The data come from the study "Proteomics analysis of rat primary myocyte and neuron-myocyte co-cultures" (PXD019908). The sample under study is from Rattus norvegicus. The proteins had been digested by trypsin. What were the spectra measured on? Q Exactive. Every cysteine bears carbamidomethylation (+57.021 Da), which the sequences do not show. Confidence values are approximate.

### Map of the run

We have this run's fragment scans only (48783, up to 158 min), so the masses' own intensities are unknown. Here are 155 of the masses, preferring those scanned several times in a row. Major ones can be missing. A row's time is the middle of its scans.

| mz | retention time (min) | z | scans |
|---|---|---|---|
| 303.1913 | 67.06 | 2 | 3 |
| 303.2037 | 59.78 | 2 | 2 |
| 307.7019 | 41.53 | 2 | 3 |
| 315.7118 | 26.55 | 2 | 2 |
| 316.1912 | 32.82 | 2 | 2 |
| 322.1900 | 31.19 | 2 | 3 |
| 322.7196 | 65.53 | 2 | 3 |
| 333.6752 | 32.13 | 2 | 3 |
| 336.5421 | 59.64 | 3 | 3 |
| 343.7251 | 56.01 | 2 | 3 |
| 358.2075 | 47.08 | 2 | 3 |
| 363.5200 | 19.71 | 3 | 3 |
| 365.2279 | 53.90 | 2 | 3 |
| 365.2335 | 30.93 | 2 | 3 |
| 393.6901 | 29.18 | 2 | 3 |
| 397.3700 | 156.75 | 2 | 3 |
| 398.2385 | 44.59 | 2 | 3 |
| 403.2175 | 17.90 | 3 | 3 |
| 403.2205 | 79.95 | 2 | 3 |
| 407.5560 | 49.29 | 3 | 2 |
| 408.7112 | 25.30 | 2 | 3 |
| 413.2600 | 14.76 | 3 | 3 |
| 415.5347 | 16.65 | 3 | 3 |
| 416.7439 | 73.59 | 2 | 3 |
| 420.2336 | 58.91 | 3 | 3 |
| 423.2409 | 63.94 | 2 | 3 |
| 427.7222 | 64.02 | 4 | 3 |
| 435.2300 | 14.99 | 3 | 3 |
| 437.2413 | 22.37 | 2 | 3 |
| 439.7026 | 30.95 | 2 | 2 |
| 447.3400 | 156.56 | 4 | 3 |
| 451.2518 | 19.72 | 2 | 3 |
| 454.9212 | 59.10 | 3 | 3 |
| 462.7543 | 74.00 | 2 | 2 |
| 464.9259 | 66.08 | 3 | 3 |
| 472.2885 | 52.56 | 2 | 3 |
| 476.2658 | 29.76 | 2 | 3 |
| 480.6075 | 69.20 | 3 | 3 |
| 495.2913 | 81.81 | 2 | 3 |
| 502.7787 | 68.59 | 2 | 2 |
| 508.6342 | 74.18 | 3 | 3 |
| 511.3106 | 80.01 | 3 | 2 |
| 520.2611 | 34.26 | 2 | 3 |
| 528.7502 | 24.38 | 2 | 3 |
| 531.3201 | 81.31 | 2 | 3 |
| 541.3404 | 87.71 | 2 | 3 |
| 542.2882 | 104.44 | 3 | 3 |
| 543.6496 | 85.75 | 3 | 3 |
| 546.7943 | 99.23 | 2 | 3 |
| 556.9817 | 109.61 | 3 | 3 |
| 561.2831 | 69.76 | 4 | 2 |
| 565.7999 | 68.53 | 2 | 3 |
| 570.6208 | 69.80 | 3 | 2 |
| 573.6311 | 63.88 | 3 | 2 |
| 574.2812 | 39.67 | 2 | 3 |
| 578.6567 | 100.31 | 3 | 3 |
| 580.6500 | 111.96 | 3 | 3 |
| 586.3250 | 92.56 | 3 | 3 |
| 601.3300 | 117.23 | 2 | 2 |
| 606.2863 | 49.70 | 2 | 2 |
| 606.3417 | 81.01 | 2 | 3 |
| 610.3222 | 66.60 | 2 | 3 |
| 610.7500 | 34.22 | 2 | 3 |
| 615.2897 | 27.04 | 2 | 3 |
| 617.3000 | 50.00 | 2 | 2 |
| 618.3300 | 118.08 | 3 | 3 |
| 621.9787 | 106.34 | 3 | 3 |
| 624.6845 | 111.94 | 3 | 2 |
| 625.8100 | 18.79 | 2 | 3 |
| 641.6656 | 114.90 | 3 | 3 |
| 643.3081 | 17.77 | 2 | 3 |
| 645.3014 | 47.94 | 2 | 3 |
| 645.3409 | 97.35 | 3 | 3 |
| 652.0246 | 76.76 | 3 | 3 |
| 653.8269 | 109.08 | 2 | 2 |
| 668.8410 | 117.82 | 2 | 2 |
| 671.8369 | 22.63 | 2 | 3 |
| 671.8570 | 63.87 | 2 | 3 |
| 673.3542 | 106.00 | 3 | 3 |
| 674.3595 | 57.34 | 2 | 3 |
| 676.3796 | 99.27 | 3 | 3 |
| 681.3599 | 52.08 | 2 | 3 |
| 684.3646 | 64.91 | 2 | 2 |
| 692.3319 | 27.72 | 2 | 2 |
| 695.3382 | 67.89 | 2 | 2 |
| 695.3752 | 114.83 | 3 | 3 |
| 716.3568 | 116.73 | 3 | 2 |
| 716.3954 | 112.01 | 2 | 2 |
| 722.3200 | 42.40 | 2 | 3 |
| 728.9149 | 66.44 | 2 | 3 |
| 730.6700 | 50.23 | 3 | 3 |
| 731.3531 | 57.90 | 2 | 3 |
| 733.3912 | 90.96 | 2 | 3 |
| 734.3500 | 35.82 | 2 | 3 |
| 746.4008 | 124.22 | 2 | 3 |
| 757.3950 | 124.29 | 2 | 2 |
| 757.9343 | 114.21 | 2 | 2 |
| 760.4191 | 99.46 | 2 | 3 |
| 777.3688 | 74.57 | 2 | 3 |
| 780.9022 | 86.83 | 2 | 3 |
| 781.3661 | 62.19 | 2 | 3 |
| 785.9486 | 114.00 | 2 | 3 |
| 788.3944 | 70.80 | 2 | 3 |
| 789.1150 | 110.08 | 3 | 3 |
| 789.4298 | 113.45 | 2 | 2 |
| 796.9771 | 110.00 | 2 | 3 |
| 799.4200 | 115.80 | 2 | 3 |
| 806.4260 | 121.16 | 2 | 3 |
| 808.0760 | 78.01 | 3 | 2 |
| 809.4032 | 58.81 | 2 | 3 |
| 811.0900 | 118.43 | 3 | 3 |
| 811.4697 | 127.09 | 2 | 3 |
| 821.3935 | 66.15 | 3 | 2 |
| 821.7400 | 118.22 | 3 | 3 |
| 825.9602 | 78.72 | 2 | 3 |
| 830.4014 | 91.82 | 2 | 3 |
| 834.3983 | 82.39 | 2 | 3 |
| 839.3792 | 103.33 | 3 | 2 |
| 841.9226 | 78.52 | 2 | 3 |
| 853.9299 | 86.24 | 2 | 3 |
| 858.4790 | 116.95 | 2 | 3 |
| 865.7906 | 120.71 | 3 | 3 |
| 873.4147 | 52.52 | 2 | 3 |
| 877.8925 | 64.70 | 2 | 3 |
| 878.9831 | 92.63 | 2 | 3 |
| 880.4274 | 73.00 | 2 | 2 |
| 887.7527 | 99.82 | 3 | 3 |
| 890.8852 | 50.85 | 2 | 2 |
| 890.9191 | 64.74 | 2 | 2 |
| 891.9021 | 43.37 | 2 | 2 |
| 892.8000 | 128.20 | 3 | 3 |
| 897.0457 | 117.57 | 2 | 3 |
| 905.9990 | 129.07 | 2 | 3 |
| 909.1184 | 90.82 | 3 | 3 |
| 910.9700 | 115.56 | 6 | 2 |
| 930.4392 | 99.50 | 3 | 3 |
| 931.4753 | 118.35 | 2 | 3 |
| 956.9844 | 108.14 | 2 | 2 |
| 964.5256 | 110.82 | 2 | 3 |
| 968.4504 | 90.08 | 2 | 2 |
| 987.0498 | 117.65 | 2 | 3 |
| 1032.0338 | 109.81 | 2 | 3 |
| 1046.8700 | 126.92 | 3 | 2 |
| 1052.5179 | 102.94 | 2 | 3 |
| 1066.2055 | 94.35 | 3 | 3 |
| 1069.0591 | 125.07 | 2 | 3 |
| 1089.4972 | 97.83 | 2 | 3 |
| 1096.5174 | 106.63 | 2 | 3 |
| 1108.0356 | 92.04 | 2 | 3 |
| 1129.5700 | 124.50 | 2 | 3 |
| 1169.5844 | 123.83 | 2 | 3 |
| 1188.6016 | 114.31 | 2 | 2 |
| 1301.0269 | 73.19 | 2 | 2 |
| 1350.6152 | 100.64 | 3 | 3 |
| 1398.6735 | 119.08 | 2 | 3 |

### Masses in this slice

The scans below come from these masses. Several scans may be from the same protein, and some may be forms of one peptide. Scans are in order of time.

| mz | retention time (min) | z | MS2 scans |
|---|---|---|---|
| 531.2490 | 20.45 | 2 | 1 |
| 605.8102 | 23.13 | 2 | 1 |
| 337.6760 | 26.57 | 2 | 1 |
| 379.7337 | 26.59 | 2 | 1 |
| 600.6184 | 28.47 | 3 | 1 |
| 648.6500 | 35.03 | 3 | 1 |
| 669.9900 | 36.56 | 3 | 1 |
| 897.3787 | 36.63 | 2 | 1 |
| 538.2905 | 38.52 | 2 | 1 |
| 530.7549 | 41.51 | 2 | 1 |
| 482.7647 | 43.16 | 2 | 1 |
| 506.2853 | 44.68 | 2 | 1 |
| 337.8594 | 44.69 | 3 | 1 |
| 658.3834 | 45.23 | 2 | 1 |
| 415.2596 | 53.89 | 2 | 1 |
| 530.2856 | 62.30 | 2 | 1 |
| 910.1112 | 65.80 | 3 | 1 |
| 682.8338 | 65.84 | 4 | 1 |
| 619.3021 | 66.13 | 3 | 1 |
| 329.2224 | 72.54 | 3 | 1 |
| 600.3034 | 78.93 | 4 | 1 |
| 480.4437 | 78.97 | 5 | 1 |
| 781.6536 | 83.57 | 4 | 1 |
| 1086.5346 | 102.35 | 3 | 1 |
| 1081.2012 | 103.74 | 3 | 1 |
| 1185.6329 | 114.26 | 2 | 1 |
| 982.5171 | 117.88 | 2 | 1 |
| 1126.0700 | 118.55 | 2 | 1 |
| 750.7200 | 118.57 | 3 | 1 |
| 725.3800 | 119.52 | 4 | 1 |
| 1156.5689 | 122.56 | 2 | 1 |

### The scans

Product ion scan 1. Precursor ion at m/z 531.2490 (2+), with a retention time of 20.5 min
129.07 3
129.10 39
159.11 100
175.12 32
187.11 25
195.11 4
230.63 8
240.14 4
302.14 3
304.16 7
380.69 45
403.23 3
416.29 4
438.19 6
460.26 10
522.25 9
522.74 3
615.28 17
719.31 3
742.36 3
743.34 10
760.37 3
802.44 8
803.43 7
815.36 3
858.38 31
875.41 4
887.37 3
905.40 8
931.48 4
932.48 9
Proposed peptide: SVDGAGDRER (prob. 99%)
Source protein: Similar to KIAA2019 protein (Predicted) (RGD1309696_predicted, A6KBW4)
Annotated peaks: 129.07: internal GA | 159.11: a2 | 175.12: y1 | 187.11: b2 | 302.14: b3 | 304.16: y2 | 380.69: y7++ | 438.19: y8++ | 460.26: y3 | 522.25: precursor-H2O++ | 522.74: precursor-NH3++ | 615.28: y5-NH3 | 742.36: y7-H2O | 743.34: y7-NH3 | 760.37: y7 | 858.38: y8-NH3 | 875.41: y8 | 887.37: b9

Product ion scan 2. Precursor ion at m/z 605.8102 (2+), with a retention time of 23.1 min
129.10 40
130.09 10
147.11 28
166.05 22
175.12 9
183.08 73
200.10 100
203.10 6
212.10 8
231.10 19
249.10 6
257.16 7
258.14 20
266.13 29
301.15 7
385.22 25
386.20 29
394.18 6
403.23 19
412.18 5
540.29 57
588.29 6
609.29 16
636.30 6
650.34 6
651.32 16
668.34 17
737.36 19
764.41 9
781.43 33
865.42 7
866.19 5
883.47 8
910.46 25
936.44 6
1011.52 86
Proposed peptide: AQTELQHQQK (prob. 99%)
Source protein: Golgin B1 (Golgb1, G3V6A8)
Annotated peaks: 129.10: y1-H2O | 130.09: y1-NH3 | 147.11: y1 | 183.08: b2-NH3 | 200.10: b2 | 203.10: internal TE-CO | 231.10: internal TE | 257.16: y2-H2O | 258.14: y2-NH3 | 266.13: internal QH | 301.15: b3 | 385.22: y3-H2O | 386.20: y3-NH3 | 403.23: y3 | 412.18: b4-H2O | 540.29: y4 | 651.32: y5-NH3 | 668.34: y5 | 764.41: y6-NH3 | 781.43: y6 | 910.46: y7 | 936.44: b8 | 1011.52: y8

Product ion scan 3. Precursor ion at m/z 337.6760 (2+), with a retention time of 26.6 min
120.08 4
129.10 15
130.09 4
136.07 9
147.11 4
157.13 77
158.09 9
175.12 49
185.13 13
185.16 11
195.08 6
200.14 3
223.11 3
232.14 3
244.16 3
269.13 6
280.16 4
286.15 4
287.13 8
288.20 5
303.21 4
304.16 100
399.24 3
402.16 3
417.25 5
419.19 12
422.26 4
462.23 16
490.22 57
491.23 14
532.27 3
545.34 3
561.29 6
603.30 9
Proposed peptide: AINGDGK (prob. 80%) or something else (prob. 20%)
Source protein: Dynein axonemal heavy chain 2 (Dnah2, A0A0G2JYL5), if the peptide is right
Annotated peaks: 129.10: y1-H2O | 130.09: y1-NH3 | 147.11: y1 | 157.13: a2 | 185.13: b2 | 490.22: y5 | 603.30: y6

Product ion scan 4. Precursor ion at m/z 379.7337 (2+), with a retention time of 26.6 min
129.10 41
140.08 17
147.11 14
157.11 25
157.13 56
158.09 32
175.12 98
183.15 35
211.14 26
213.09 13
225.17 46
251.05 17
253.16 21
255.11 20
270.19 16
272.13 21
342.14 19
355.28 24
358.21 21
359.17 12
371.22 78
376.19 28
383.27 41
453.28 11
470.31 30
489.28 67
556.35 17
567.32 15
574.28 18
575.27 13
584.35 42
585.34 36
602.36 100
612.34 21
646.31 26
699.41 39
Proposed peptide: RLLGSGR (prob. 65%) or IRLSGGR (prob. 20%) or something else (prob. 15%)
Source protein: Follistatin-related protein 1 (Fstl1, A0ABK0LE54), if the peptide is right
Annotated peaks, taking the likeliest candidate: 157.11: y1-H2O | 158.09: y1-NH3 | 175.12: y1 | 253.16: b2-NH3 | 270.19: b2 | 355.28: a3 | 359.17: y4-NH3 | 371.22: precursor-NH3++ | 376.19: y4 | 383.27: b3 | 489.28: y5 | 556.35: a6 | 567.32: b6-NH3 | 584.35: b6 | 585.34: y6-NH3 | 602.36: y6

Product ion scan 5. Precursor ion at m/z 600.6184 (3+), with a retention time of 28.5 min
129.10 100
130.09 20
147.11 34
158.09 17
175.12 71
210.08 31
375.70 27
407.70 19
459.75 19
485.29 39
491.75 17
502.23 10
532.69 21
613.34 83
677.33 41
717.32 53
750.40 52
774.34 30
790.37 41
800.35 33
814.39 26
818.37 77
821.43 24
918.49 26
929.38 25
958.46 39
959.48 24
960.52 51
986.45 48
Proposed peptide: SREEASGTPAHQM(ox)NLR (prob. 90%)
Source protein: FERM domain containing kindlin 2 (Fermt2, A0ABK0L568)
Annotated peaks: 158.09: y1-NH3 | 175.12: y1 | 375.70: y6-CH4SO++ | 407.70: y6++ | 459.75: y8-CH4SO++ | 485.29: y4-CH4SO | 491.75: y8++ | 502.23: b4 | 613.34: y5-CH4SO | 677.33: y5 | 717.32: b7 | 750.40: y6-CH4SO | 790.37: a8 | 800.35: b8-H2O | 814.39: y6 | 818.37: b8 | 918.49: y8-CH4SO | 958.46: a10 | 986.45: b10

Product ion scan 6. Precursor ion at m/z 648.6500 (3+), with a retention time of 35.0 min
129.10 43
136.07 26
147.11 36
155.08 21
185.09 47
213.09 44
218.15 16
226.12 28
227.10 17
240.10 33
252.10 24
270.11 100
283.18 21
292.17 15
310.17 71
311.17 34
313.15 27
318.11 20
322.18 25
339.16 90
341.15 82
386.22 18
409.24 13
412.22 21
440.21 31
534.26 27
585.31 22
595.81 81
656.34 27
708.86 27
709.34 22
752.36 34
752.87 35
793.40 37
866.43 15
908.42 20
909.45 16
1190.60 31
Proposed peptide: DPGAVSPEPGKDHAAQGPGR via the M+1 peak (prob. 99%)
Source protein: Myosin light chain kinase 3 (Mylk3, E9PT87)
Annotated peaks: 155.08: internal PG | 185.09: a2 | 213.09: b2 | 226.12: internal PGA | 227.10: internal PE | 252.10: b3-H2O | 270.11: b3 | 283.18: internal PGK | 313.15: a4 | 341.15: b4 | 386.22: y4 | 440.21: b5 | 585.31: y6 | 595.81: y12++ | 656.34: y7 | 708.86: y14++ | 752.36: y15++ | 793.40: y8 | 908.42: y9 | 1190.60: y12

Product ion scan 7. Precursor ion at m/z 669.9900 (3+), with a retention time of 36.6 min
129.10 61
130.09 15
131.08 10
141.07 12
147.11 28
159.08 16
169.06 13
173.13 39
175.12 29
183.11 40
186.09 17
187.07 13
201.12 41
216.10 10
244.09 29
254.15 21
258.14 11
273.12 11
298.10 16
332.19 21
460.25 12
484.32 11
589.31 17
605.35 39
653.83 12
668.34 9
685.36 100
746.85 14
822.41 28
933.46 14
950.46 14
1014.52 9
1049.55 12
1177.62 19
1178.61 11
Proposed peptide: LSANEGEEGAVQHPQQGQK via the M+1 peak (prob. 98%)
Source protein: Similar to KIAA2019 protein (Predicted) (RGD1309696_predicted, A6KBW4)
Annotated peaks: 129.10: y1-H2O | 130.09: y1-NH3 | 131.08: internal SA-CO | 141.07: internal SA-H2O | 147.11: y1 | 159.08: internal SA | 169.06: internal EG-H2O | 173.13: a2 | 183.11: b2-H2O | 186.09: internal AN | 187.07: internal EG | 201.12: b2 | 216.10: internal NE-CO | 244.09: internal NE | 254.15: b3-H2O | 258.14: y2-NH3 | 273.12: internal SAN | 332.19: y3 | 460.25: y4 | 589.31: y11++ | 653.83: y12++ | 668.34: y6-NH3 | 685.36: y6 | 746.85: y14++ | 822.41: y7 | 933.46: y8-NH3 | 1049.55: y9 | 1177.62: y11

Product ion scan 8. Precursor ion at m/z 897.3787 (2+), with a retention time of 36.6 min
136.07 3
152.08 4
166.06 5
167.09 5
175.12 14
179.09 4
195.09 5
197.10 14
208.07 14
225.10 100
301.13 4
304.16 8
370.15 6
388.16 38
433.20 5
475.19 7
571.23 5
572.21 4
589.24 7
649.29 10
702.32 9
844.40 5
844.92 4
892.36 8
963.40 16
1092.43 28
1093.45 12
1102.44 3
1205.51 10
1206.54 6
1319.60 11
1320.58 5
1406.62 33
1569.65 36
Proposed peptide: SHYSNIEANESEEER (prob. 99%)
Source protein: Calpain small subunit 1 (Capns1, Q64537)
Annotated peaks: 136.07: Imm-Y | 175.12: y1 | 197.10: a2 | 225.10: b2 | 301.13: internal HY | 304.16: y2 | 370.15: b3-H2O | 388.16: b3 | 433.20: y3 | 475.19: b4 | 571.23: b5-H2O | 572.21: b5-NH3 | 589.24: b5 | 649.29: y5 | 702.32: b6 | 892.36: y7 | 963.40: y8 | 1092.43: y9 | 1205.51: y10 | 1406.62: y12 | 1569.65: y13

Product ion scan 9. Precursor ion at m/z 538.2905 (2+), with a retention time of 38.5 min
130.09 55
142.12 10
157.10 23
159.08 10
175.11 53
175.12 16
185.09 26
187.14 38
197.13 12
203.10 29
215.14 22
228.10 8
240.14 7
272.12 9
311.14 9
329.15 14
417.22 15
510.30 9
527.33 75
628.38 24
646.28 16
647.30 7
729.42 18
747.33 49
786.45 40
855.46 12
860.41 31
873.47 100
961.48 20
Proposed peptide: TTSGTTPAAIR (prob. 99%)
Source protein: Macrophage-capping protein (Capg, Q6AYC4)
Annotated peaks: 159.08: internal GT | 175.11: a2 | 175.12: y1 | 185.09: b2-H2O | 203.10: b2 | 240.14: internal PAA | 272.12: b3-H2O | 329.15: b4-H2O | 510.30: y5-NH3 | 527.33: y5 | 628.38: y6 | 729.42: y7 | 786.45: y8 | 855.46: y9-H2O | 873.47: y9

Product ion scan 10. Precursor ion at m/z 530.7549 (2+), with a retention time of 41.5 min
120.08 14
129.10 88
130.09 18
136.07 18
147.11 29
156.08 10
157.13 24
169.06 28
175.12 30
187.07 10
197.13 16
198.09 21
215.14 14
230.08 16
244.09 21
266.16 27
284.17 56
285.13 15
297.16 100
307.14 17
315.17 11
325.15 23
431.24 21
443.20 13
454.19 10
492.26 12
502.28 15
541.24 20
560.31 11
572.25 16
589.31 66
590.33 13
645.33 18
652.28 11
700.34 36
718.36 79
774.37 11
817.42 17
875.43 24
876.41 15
Proposed peptide: EGGVESAFHK (prob. 99%)
Source protein: Macrophage-capping protein (Capg, Q6AYC4)
Annotated peaks: 120.08: Imm-F | 129.10: y1-H2O | 130.09: y1-NH3 | 147.11: y1 | 169.06: b2-H2O | 187.07: b2 | 244.09: b3 | 266.16: y2-H2O | 284.17: y2 | 285.13: internal FH | 325.15: b4-H2O | 431.24: y3 | 443.20: internal SAFH | 454.19: b5-H2O | 502.28: y4 | 589.31: y5 | 700.34: y6-H2O | 718.36: y6 | 817.42: y7

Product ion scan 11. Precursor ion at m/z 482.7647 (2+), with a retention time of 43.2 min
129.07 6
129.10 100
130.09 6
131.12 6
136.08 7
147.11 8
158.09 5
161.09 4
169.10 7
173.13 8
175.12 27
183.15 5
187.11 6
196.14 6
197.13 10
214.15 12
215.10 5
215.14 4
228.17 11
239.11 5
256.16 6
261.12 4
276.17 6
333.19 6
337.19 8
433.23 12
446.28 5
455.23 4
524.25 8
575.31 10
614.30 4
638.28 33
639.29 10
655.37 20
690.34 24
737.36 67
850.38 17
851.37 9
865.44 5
Proposed peptide: VKVNFSDR (prob. 85%) or something else (prob. 15%)
Source protein: FERM domain containing kindlin 2 (Fermt2, A0ABK0L568)
Annotated peaks: 158.09: y1-NH3 | 175.12: y1 | 228.17: b2 | 433.23: y7++ | 524.25: y4 | 638.28: y5 | 737.36: y6 | 865.44: y7

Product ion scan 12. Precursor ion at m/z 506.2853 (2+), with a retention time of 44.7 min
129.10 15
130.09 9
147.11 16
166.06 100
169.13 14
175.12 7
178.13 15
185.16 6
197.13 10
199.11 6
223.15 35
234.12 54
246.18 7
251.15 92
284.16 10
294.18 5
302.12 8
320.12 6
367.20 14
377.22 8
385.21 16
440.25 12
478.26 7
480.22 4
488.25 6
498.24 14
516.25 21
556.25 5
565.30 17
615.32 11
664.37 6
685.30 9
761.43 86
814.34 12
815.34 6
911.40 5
Proposed peptide: IHPVSTMVK (prob. 99%)
Source protein: L-lactate dehydrogenase B chain (Ldhb, P42123)
Annotated peaks: 129.10: y1-H2O | 130.09: y1-NH3 | 147.11: y1 | 169.13: internal PV-CO | 197.13: internal PV | 223.15: a2 | 246.18: y2 | 251.15: b2 | 284.16: internal PVS | 377.22: y3 | 385.21: internal PVST | 478.26: y4 | 516.25: internal PVSTM | 565.30: y5 | 615.32: internal PVSTMV | 664.37: y6 | 761.43: y7

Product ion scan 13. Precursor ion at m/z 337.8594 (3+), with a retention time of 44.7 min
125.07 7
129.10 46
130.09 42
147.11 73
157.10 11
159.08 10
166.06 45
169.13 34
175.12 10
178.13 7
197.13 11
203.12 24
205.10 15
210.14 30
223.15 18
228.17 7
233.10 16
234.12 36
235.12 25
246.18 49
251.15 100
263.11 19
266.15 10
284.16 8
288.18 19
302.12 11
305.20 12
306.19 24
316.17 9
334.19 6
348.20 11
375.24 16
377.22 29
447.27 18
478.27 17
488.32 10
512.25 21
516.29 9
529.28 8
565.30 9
The same neutral mass as scan 12, at another charge and at about the same time. The peaks in common include that scan's b2, y1, y2, y3, y4 and y5.
Proposed peptide: IHPVSTMVK (prob. 99%)
Source protein: L-lactate dehydrogenase B chain (Ldhb, P42123)
Annotated peaks: 129.10: y1-H2O | 130.09: y1-NH3 | 147.11: y1 | 169.13: internal PV-CO | 197.13: internal PV | 205.10: internal TM-CO | 223.15: a2 | 228.17: y2-H2O | 233.10: internal TM | 235.12: internal HP | 246.18: y2 | 251.15: b2 | 266.15: internal PVS-H2O | 284.16: internal PVS | 334.19: internal HPV | 348.20: b3 | 377.22: y3 | 447.27: b4 | 478.27: y4 | 516.29: b5-H2O | 565.30: y5

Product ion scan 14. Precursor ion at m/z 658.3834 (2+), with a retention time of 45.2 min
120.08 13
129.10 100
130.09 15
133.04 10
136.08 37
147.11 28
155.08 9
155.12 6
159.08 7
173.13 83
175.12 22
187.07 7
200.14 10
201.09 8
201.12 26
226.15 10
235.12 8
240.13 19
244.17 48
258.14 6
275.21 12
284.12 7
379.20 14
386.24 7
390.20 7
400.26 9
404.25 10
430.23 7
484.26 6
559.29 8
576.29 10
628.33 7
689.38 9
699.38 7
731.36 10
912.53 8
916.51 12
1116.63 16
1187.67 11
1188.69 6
Proposed peptide: KATVNLLGDEKK (prob. 99%)
Source protein: Receptor expression-enhancing protein 5 (Reep5, B2RZ37)
Annotated peaks: 129.10: y1-H2O | 130.09: y1-NH3 | 147.11: y1 | 200.14: b2 | 275.21: y2 | 386.24: y3-H2O | 400.26: b4 | 404.25: y3 | 576.29: y5 | 689.38: y6 | 912.53: b9 | 916.51: y8 | 1116.63: y10 | 1187.67: y11

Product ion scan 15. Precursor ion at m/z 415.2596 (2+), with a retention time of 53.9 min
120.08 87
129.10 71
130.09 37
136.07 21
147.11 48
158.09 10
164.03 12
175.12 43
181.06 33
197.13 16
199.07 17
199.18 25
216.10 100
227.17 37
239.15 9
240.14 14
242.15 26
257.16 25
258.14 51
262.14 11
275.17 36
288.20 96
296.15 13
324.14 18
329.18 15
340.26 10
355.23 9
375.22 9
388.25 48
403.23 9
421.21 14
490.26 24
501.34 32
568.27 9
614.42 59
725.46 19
Proposed peptide: SQLLLQK (prob. 99%)
Source protein: Myosin light chain kinase 3 (Mylk3, E9PT87)
Annotated peaks: 129.10: y1-H2O | 130.09: y1-NH3 | 147.11: y1 | 199.07: b2-NH3 | 199.18: internal LL-CO | 216.10: b2 | 227.17: internal LL | 242.15: internal QL | 257.16: y2-H2O | 258.14: y2-NH3 | 275.17: y2 | 329.18: b3 | 340.26: internal LLL | 355.23: internal QLL | 388.25: y3 | 501.34: y4 | 614.42: y5 | 725.46: y6-NH3

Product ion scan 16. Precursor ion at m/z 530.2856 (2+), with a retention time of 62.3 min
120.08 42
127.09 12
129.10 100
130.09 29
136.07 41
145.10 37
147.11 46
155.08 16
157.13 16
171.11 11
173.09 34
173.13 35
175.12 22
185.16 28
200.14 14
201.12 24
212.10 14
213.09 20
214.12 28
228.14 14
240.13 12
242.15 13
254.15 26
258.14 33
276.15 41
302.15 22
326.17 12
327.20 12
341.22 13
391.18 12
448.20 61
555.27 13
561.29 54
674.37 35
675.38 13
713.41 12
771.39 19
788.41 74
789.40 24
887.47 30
Proposed peptide: ATVNLLGDEK (prob. 99%)
Source protein: Receptor expression-enhancing protein 5 (Reep5, B2RZ37)
Annotated peaks: 129.10: y1-H2O | 130.09: y1-NH3 | 145.10: a2 | 147.11: y1 | 155.08: b2-H2O | 171.11: internal LG | 173.09: b2 | 173.13: internal TV-CO | 200.14: internal NL-CO | 201.12: internal TV | 214.12: internal VN | 228.14: internal NL | 254.15: b3-H2O | 258.14: y2-H2O | 276.15: y2 | 327.20: internal VNL | 341.22: internal NLL | 391.18: y3 | 448.20: y4 | 561.29: y5 | 674.37: y6 | 771.39: y7-NH3 | 788.41: y7 | 887.47: y8

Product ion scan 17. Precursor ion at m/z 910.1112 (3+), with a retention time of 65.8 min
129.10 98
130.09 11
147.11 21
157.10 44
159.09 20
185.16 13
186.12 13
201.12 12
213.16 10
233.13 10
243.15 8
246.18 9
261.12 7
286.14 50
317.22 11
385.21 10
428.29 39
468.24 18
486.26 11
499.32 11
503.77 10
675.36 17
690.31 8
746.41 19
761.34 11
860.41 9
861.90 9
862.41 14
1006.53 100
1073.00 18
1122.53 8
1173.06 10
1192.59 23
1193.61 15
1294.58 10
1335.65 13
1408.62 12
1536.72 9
Proposed peptide: GVEVTVGHEQEEGGKWPYAGTAEAVK (prob. 99%)
Source protein: ES1 protein homolog, mitochondrial (P56571)
Annotated peaks: 129.10: a2 | 130.09: y1-NH3 | 147.11: y1 | 157.10: b2 | 159.09: Imm-W | 186.12: internal GK | 201.12: internal VT | 233.13: internal PY-CO | 243.15: internal GGK | 246.18: y2 | 261.12: internal PY | 286.14: b3 | 317.22: y3 | 385.21: b4 | 468.24: b5-H2O | 486.26: b5 | 503.77: y10++ | 675.36: y7 | 746.41: y8 | 861.90: b16++ | 862.41: b16++ isotope | 1006.53: y10 | 1192.59: y11 | 1294.58: b12 | 1408.62: b14 | 1536.72: b15

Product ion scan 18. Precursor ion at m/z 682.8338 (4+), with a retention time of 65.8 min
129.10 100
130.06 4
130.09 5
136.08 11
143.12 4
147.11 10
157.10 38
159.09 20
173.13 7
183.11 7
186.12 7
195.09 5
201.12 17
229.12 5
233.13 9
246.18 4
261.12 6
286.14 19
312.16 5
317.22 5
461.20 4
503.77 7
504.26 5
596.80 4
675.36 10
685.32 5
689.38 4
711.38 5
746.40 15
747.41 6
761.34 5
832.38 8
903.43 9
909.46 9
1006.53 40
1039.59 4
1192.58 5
Same neutral mass as scan 17, in a different charge state and at about the same time. The peaks in common include that scan's y1, y2, y3, y7, y8, y10, y10++ and y11.
Proposed peptide: GVEVTVGHEQEEGGKWPYAGTAEAVK (prob. 90%)
Source protein: ES1 protein homolog, mitochondrial (P56571)
Annotated peaks: 129.10: a2 | 130.09: y1-NH3 | 136.08: Imm-Y | 147.11: y1 | 157.10: b2 | 159.09: Imm-W | 173.13: internal VT-CO | 183.11: internal VT-H2O | 186.12: internal GK | 195.09: internal GH | 201.12: internal VT | 229.12: internal VE | 233.13: internal PY-CO | 246.18: y2 | 261.12: internal PY | 286.14: b3 | 317.22: y3 | 503.77: y10++ | 596.80: y11++ | 675.36: y7 | 685.32: b19+++ | 746.40: y8 | 909.46: y9 | 1006.53: y10 | 1192.58: y11

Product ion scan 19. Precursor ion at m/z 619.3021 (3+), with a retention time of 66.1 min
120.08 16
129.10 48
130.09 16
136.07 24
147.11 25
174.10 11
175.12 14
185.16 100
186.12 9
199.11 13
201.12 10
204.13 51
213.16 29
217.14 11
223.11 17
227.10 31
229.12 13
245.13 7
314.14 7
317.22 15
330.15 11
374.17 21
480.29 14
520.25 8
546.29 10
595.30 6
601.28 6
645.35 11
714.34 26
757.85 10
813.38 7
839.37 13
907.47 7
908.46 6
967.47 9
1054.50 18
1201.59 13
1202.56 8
Proposed peptide: IVESPEFSKDEDYLGK (prob. 99%)
Source protein: SEC23-interacting protein (Sec23ip, A6IA18)
Annotated peaks: 120.08: Imm-F | 129.10: y1-H2O | 130.09: y1-NH3 | 136.07: Imm-Y | 147.11: y1 | 185.16: a2 | 186.12: y2-H2O | 199.11: internal PE-CO | 201.12: internal VE-CO | 204.13: y2 | 213.16: b2 | 227.10: internal PE | 229.12: internal VE | 314.14: internal ESP | 317.22: y3 | 374.17: internal PEF | 480.29: y4 | 595.30: y5 | 601.28: y10++ | 714.34: y12++ | 757.85: y13++ | 813.38: y14-H2O++ | 839.37: y7 | 967.47: y8 | 1054.50: y9 | 1201.59: y10

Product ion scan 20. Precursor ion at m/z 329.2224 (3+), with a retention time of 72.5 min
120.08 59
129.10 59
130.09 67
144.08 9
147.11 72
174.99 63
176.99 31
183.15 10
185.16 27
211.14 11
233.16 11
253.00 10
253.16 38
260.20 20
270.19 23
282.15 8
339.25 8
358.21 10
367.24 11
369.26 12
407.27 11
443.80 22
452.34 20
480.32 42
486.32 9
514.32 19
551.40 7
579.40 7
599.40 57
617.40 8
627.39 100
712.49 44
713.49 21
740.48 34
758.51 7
Proposed peptide: VIRPIFLK (prob. 85%) or VIRPLFLK (prob. 15%)
Source protein: Receptor expression-enhancing protein 5 (Reep5, B2RZ37) (or a close relative)
Annotated peaks, taking the likeliest candidate: 120.08: Imm-F | 129.10: y1-H2O | 130.09: y1-NH3 | 147.11: y1 | 185.16: a2 | 260.20: y2 | 358.21: internal PIF | 367.24: internal IRP | 369.26: b3 | 407.27: y3 | 443.80: y7++ | 514.32: internal RPIF | 551.40: a5 | 579.40: b5 | 617.40: y5

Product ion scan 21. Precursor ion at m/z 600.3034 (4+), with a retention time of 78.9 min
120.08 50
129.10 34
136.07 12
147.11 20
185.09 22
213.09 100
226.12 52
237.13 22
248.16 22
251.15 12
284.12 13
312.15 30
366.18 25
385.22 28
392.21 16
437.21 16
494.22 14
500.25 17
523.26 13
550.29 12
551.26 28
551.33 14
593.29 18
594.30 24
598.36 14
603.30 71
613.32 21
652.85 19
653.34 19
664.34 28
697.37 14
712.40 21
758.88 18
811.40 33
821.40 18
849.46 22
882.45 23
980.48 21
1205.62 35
Proposed peptide: GGAEVHIFAPDVPQMHVIDHTK (prob. 99%)
Source protein: ES1 protein homolog, mitochondrial (P56571)
Annotated peaks: 120.08: Imm-F | 129.10: y1-H2O | 147.11: y1 | 185.09: internal PD-CO | 213.09: internal PD | 226.12: internal PQ | 237.13: internal VH | 248.16: y2 | 251.15: internal HI | 284.12: internal APD | 312.15: internal PDV | 366.18: internal EVH | 385.22: y3 | 437.21: internal AEVH | 494.22: internal PQMH | 500.25: y4 | 551.26: b6 | 593.29: internal PQMHV | 594.30: y10-H2O++ | 603.30: y10++ | 613.32: y5 | 652.85: y11++ | 664.34: b7 | 712.40: y6 | 758.88: y13++ | 811.40: b8 | 849.46: y7 | 882.45: b9 | 980.48: y8 | 1205.62: y10

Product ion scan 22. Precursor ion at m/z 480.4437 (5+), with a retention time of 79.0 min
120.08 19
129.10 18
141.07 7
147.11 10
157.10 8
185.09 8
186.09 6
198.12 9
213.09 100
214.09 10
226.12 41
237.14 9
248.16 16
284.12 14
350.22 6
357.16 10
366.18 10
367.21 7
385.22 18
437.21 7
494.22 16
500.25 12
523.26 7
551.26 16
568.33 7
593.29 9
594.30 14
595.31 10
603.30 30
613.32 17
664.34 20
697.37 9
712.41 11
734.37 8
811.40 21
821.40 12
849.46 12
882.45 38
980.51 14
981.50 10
The same neutral mass as scan 21, at another charge and at about the same time. Shared peaks include scan 21's y1, y2, y3, y4, y5, y6, y7 and y10++.
Proposed peptide: GGAEVHIFAPDVPQMHVIDHTK (prob. 99%)
Source protein: ES1 protein homolog, mitochondrial (P56571)
Annotated peaks: 120.08: Imm-F | 129.10: y1-H2O | 147.11: y1 | 185.09: internal PD-CO | 186.09: b3 | 198.12: internal PQ-CO | 213.09: internal PD | 226.12: internal PQ | 237.14: internal VH | 248.16: y2 | 284.12: internal APD | 350.22: internal VHI | 357.16: internal PQM | 366.18: internal EVH | 367.21: y3-H2O | 385.22: y3 | 494.22: internal PQMH | 500.25: y4 | 523.26: a6 | 551.26: b6 | 593.29: internal PQMHV | 594.30: y10-H2O++ | 595.31: y5-H2O | 603.30: y10++ | 613.32: y5 | 664.34: b7 | 712.41: y6 | 811.40: b8 | 849.46: y7 | 882.45: b9 | 980.51: y8

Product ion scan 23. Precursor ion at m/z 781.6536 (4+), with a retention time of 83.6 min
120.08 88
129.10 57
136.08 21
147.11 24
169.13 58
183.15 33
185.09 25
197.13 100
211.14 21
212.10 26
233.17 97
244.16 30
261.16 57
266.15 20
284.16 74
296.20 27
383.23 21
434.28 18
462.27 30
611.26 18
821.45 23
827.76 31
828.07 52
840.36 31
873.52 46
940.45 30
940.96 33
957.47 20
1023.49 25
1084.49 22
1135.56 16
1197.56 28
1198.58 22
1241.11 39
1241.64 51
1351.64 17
Proposed peptide: FLSPVVPNYDNVHPNYHKEPFLQQLK (prob. 60%) or something else (prob. 40%)
Source protein: Eukaryotic translation initiation factor 3 subunit L (Eif3l, A0A8I5ZLD0), if the peptide is right
Annotated peaks: 120.08: Imm-F | 129.10: y1-H2O | 136.08: Imm-Y | 147.11: y1 | 233.17: a2 | 261.16: b2 | 266.15: internal SPV-H2O | 284.16: internal SPV | 296.20: internal PVV | 383.23: internal SPVV | 821.45: y13++ | 827.76: y20+++ | 873.52: y7 | 1135.56: y18++ | 1241.11: y20++

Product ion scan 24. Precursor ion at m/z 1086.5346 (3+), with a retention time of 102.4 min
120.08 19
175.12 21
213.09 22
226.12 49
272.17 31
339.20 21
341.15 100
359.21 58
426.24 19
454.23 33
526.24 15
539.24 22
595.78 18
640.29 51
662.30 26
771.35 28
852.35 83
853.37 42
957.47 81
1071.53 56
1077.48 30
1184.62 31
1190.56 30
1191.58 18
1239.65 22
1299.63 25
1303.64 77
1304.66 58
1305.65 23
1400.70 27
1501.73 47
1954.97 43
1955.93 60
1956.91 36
Proposed peptide: M(ox)QHLNPDPQLIPDQITTDINPECLVSPR (prob. 99%)
Source protein: FERM domain containing kindlin 2 (Fermt2, A0ABK0L568)
Annotated peaks: 175.12: y1 | 213.09: internal PD | 226.12: internal PQ | 272.17: y2 | 339.20: internal PQL | 341.15: internal DPQ | 359.21: y3 | 526.24: b4 | 539.24: b9++ | 595.78: b10++ | 640.29: b5 | 852.35: b7 | 957.47: y8 | 1071.53: y9 | 1077.48: b9 | 1184.62: y10 | 1190.56: b10 | 1239.65: b11-CH4SO | 1299.63: y11 | 1303.64: b11 | 1400.70: b12 | 1501.73: y13 | 1954.97: y17

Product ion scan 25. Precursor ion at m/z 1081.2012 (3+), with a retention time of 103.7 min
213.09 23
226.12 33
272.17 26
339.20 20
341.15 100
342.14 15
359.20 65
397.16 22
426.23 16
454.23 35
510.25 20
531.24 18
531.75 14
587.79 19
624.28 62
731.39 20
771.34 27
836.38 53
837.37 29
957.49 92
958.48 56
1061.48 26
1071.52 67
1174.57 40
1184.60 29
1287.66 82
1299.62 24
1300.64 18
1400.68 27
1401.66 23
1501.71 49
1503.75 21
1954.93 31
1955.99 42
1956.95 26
Against scan 24, this peptide measures about 16.00 Da lighter. Recurring here: scan 24's y2, y3, y8, y9, y10, y11, y13 and y17. Shifted by that mass, divided by the ion's charge: that scan's b5 to 624.28, b9 to 1061.48, b9++ to 531.24, b10 to 1174.57, b10++ to 587.79.
Proposed peptide: MQHLNPDPQLIPDQITTDINPECLVSPR (prob. 99%)
Source protein: FERM domain containing kindlin 2 (Fermt2, A0ABK0L568)
Annotated peaks: 213.09: internal PD | 226.12: internal PQ | 272.17: y2 | 341.15: internal DPQ | 359.20: y3 | 397.16: b3 | 454.23: internal DPQL | 510.25: b4 | 531.24: b9++ | 587.79: b10++ | 624.28: b5 | 731.39: y6 | 836.38: b7 | 957.49: y8 | 1061.48: b9 | 1071.52: y9 | 1174.57: b10 | 1184.60: y10 | 1287.66: b11 | 1299.62: y11 | 1300.64: y23-H2O++ | 1400.68: y12 | 1501.71: y13 | 1954.93: y17

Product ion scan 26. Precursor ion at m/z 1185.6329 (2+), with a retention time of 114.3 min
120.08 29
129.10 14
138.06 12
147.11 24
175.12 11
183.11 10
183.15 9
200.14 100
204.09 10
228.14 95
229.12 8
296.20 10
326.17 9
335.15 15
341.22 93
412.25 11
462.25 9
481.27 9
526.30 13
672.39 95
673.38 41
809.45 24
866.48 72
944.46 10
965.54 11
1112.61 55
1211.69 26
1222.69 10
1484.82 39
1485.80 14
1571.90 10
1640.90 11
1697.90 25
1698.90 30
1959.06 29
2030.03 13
Proposed peptide: NLLAGGFGGVCLVFVGHPLDTVK (prob. 99%)
Source protein: Mitochondrial carnitine/acylcarnitine carrier protein (Slc25a20, P97521)
Annotated peaks: 120.08: Imm-F | 129.10: y1-H2O | 147.11: y1 | 200.14: a2 | 228.14: b2 | 229.12: internal LD | 326.17: internal PLD | 341.22: b3 | 412.25: b4 | 462.25: y4 | 526.30: b6 | 672.39: y6 | 809.45: y7 | 866.48: y8 | 965.54: y9 | 1112.61: y10 | 1211.69: y11 | 1484.82: y13 | 1640.90: y15 | 1697.90: y16 | 1698.90: b17 | 2030.03: y20

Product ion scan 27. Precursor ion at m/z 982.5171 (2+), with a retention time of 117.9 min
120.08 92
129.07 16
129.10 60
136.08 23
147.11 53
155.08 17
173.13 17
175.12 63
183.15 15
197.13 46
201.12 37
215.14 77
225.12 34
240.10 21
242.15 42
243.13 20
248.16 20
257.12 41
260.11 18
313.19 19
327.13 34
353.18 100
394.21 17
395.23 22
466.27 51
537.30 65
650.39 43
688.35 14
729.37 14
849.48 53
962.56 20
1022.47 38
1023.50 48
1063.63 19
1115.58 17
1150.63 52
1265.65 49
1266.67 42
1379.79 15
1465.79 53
Proposed peptide: ELQQSLDSTLAQLAAFTK (prob. 99%)
Source protein: Golgin B1 (Golgb1, G3V6A8)
Annotated peaks: 120.08: Imm-F | 129.10: y1-H2O | 147.11: y1 | 173.13: internal SL-CO | 201.12: internal SL | 215.14: a2 | 225.12: b2-H2O | 242.15: internal LQ | 243.13: b2 | 248.16: y2 | 257.12: internal QQ | 313.19: internal LAQ | 353.18: b3-H2O | 395.23: y3 | 466.27: y4 | 537.30: y5 | 650.39: y6 | 849.48: y8 | 962.56: y9 | 1063.63: y10 | 1115.58: b10 | 1150.63: y11 | 1465.79: y14

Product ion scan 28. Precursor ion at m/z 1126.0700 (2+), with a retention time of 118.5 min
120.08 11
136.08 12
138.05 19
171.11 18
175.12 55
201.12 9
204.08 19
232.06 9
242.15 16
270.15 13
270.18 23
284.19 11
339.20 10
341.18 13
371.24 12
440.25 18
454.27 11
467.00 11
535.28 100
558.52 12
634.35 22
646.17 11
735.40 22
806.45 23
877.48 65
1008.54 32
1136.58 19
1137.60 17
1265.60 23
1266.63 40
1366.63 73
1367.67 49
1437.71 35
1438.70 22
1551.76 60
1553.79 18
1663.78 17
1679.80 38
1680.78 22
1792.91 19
Proposed peptide: GLVSTLQNATEQMAATVSSSVR via the M+1 peak (prob. 98%)
Source protein: Enhancer of mRNA-decapping protein 4 (Edc4, Q3ZAV8)
Annotated peaks: 171.11: b2 | 175.12: y1 | 201.12: internal TV | 242.15: internal LQ | 270.18: b3 | 339.20: b4-H2O | 440.25: b5-H2O | 535.28: y5 | 634.35: y6 | 735.40: y7 | 806.45: y8 | 877.48: y9 | 1136.58: y11 | 1265.60: y12 | 1437.71: y14 | 1551.76: y15 | 1679.80: y16 | 1792.91: y17

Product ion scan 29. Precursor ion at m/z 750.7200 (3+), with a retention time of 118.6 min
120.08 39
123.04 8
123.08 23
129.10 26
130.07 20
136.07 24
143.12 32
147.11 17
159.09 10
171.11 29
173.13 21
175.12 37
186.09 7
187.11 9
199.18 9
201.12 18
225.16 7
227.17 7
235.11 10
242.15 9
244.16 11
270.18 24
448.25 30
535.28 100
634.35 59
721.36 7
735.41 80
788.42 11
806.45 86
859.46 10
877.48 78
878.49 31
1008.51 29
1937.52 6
Proposed peptide: GLVSTLQNATEQMAATVSSSVR (prob. 90%)
Source protein: Enhancer of mRNA-decapping protein 4 (Edc4, Q3ZAV8)
Annotated peaks: 143.12: a2 | 171.11: b2 | 173.13: internal TV-CO | 175.12: y1 | 186.09: internal NA | 187.11: internal VS | 201.12: internal TV | 242.15: internal LQ | 270.18: b3 | 448.25: y4 | 535.28: y5 | 634.35: y6 | 735.41: y7 | 788.42: y8-H2O | 806.45: y8 | 859.46: y9-H2O | 877.48: y9 | 1008.51: y10

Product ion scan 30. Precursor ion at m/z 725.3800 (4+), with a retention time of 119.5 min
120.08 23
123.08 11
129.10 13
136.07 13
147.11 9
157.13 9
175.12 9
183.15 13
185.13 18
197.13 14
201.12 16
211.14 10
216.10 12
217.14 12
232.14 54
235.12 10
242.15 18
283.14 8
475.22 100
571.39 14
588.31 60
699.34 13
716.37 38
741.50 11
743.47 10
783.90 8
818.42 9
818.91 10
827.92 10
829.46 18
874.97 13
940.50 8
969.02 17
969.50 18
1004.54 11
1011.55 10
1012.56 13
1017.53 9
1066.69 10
Proposed peptide: SQPHENVVISPHGIASILGMLQLGADGR via the M+2 peak (prob. 85%) or SQPHEN(deam)VVISPHGIASILGMLQLGADGR via the M+1 peak (prob. 5%)
Source protein: Glia-derived nexin (Serpine2, P07092)
Annotated peaks, taking the likeliest candidate: 157.13: internal IA-CO | 175.12: y1 | 185.13: internal IA | 201.12: internal IS | 216.10: b2 | 232.14: y2 | 235.12: internal PH | 242.15: internal LQ | 475.22: y5 | 588.31: y6 | 699.34: y7-NH3 | 716.37: y7 | 783.90: b15++ | 818.42: b16-H2O++ | 818.91: b16-NH3++ | 829.46: y8 | 874.97: b17-H2O++ | 940.50: b18++ | 969.02: b19++ | 1017.53: y10

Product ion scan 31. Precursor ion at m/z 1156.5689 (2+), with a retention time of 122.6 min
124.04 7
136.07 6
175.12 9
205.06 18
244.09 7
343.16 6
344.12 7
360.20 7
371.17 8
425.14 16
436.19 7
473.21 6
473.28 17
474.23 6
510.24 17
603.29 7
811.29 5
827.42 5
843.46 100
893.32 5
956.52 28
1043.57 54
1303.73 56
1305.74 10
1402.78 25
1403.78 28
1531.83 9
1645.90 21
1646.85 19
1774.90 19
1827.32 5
Proposed peptide: GM(ox)YGIENEVFLSLPCILNAR (prob. 99%)
Source protein: L-lactate dehydrogenase B chain (Ldhb, P42123)
Annotated peaks: 136.07: Imm-Y | 175.12: y1 | 205.06: b2 | 244.09: internal EN | 360.20: y3 | 371.17: internal LPC | 425.14: b4 | 473.28: y4 | 474.23: b5-CH4SO | 843.46: y7 | 893.32: b8-NH3 | 956.52: y8 | 1043.57: y9 | 1303.73: y11 | 1402.78: y12 | 1403.78: y12 isotope | 1531.83: y13 | 1645.90: y14 | 1774.90: y15

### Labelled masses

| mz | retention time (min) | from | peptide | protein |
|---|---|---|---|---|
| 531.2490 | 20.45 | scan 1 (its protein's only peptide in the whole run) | SVDGAGDRER | Similar to KIAA2019 protein (Predicted) (A6KBW4) (rests on one peptide) |
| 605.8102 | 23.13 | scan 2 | AQTELQHQQK | Golgb1 |
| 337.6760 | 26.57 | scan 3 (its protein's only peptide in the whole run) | AINGDGK (uncertain) | Dnah2, if the peptide is right (rests on one peptide) |
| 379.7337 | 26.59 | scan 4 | RLLGSGR (uncertain) | Fstl1, if the peptide is right |
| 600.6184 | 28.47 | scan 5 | SREEASGTPAHQM(ox)NLR | Fermt2 |
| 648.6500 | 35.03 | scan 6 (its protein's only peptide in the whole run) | DPGAVSPEPGKDHAAQGPGR via the M+1 peak | Mylk3 (rests on one peptide) |
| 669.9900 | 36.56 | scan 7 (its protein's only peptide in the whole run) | LSANEGEEGAVQHPQQGQK via the M+1 peak | Similar to KIAA2019 protein (Predicted) (A6KBW4) (rests on one peptide) |
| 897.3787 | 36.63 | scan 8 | SHYSNIEANESEEER | Capns1 |
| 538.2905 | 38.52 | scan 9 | TTSGTTPAAIR | Capg |
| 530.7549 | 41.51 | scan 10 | EGGVESAFHK | Capg |
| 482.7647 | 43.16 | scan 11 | VKVNFSDR | Fermt2 |
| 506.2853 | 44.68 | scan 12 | IHPVSTMVK | Ldhb |
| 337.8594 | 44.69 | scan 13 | IHPVSTMVK | Ldhb |
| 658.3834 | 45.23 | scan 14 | KATVNLLGDEKK | Reep5 |
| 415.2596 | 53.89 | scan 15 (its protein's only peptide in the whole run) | SQLLLQK | Mylk3 (rests on one peptide) |
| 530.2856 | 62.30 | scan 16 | ATVNLLGDEK | Reep5 |
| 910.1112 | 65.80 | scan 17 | GVEVTVGHEQEEGGKWPYAGTAEAVK | ES1 protein homolog, mitochondrial (P56571) |
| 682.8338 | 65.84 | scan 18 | GVEVTVGHEQEEGGKWPYAGTAEAVK | ES1 protein homolog, mitochondrial (P56571) |
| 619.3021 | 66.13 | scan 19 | IVESPEFSKDEDYLGK | Sec23ip |
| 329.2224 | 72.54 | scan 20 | VIRPIFLK | Reep5 (or a close relative) |
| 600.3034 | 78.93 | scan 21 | GGAEVHIFAPDVPQMHVIDHTK | ES1 protein homolog, mitochondrial (P56571) |
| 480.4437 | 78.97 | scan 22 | GGAEVHIFAPDVPQMHVIDHTK | ES1 protein homolog, mitochondrial (P56571) |
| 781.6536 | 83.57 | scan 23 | FLSPVVPNYDNVHPNYHKEPFLQQLK (uncertain) | Eif3l, if the peptide is right |
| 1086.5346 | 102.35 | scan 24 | M(ox)QHLNPDPQLIPDQITTDINPECLVSPR | Fermt2 |
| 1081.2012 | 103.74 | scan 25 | MQHLNPDPQLIPDQITTDINPECLVSPR | Fermt2 |
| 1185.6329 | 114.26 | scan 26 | NLLAGGFGGVCLVFVGHPLDTVK | Slc25a20 |
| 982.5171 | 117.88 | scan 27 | ELQQSLDSTLAQLAAFTK | Golgb1 |
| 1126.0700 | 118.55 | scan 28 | GLVSTLQNATEQMAATVSSSVR via the M+1 peak | Edc4 |
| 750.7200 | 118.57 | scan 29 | GLVSTLQNATEQMAATVSSSVR | Edc4 |
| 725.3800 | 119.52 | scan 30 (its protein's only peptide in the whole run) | SQPHENVVISPHGIASILGMLQLGADGR via the M+2 peak | Serpine2 (rests on one peptide) |
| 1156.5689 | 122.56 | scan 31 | GM(ox)YGIENEVFLSLPCILNAR | Ldhb |

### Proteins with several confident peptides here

- Scans 1 and 7: 2 peptides of Similar to KIAA2019 protein (Predicted) (RGD1309696_predicted, A6KBW4). These scans cover residues 191-209 and 227-236 of its 417 residues.
- Scans 2 and 27: 2 peptides of Golgin B1 (Golgb1, G3V6A8). These scans cover residues 2152-2169 and 2245-2254 of its 3228 residues.
- Scans 5, 11, 24 and 25: 3 peptides of FERM domain containing kindlin 2 (Fermt2, A0ABK0L568). These scans cover residues 347-354, 645-660 and 734-761 of its 923 residues.
- Scans 6 and 15: 2 peptides of Myosin light chain kinase 3 (Mylk3, E9PT87). These scans cover residues 417-436 and 753-759 of its 786 residues.
- Scans 9 and 10: 2 peptides of Macrophage-capping protein (Capg, Q6AYC4). These scans cover residues 118-138 of its 349 residues.
- Scans 12, 13 and 31: 2 peptides of L-lactate dehydrogenase B chain (Ldhb, P42123). These scans cover residues 271-299 of its 334 residues.
- Scans 14, 16 and 20: 3 peptides of Receptor expression-enhancing protein 5 (Reep5, B2RZ37). These scans cover residues 140-147 and 176-187 of its 189 residues. 1 of the peptides could also come from a close relative.
- Scans 17, 18, 21 and 22: 2 peptides of ES1 protein homolog, mitochondrial (P56571). These scans cover residues 71-92 and 187-212 of its 266 residues.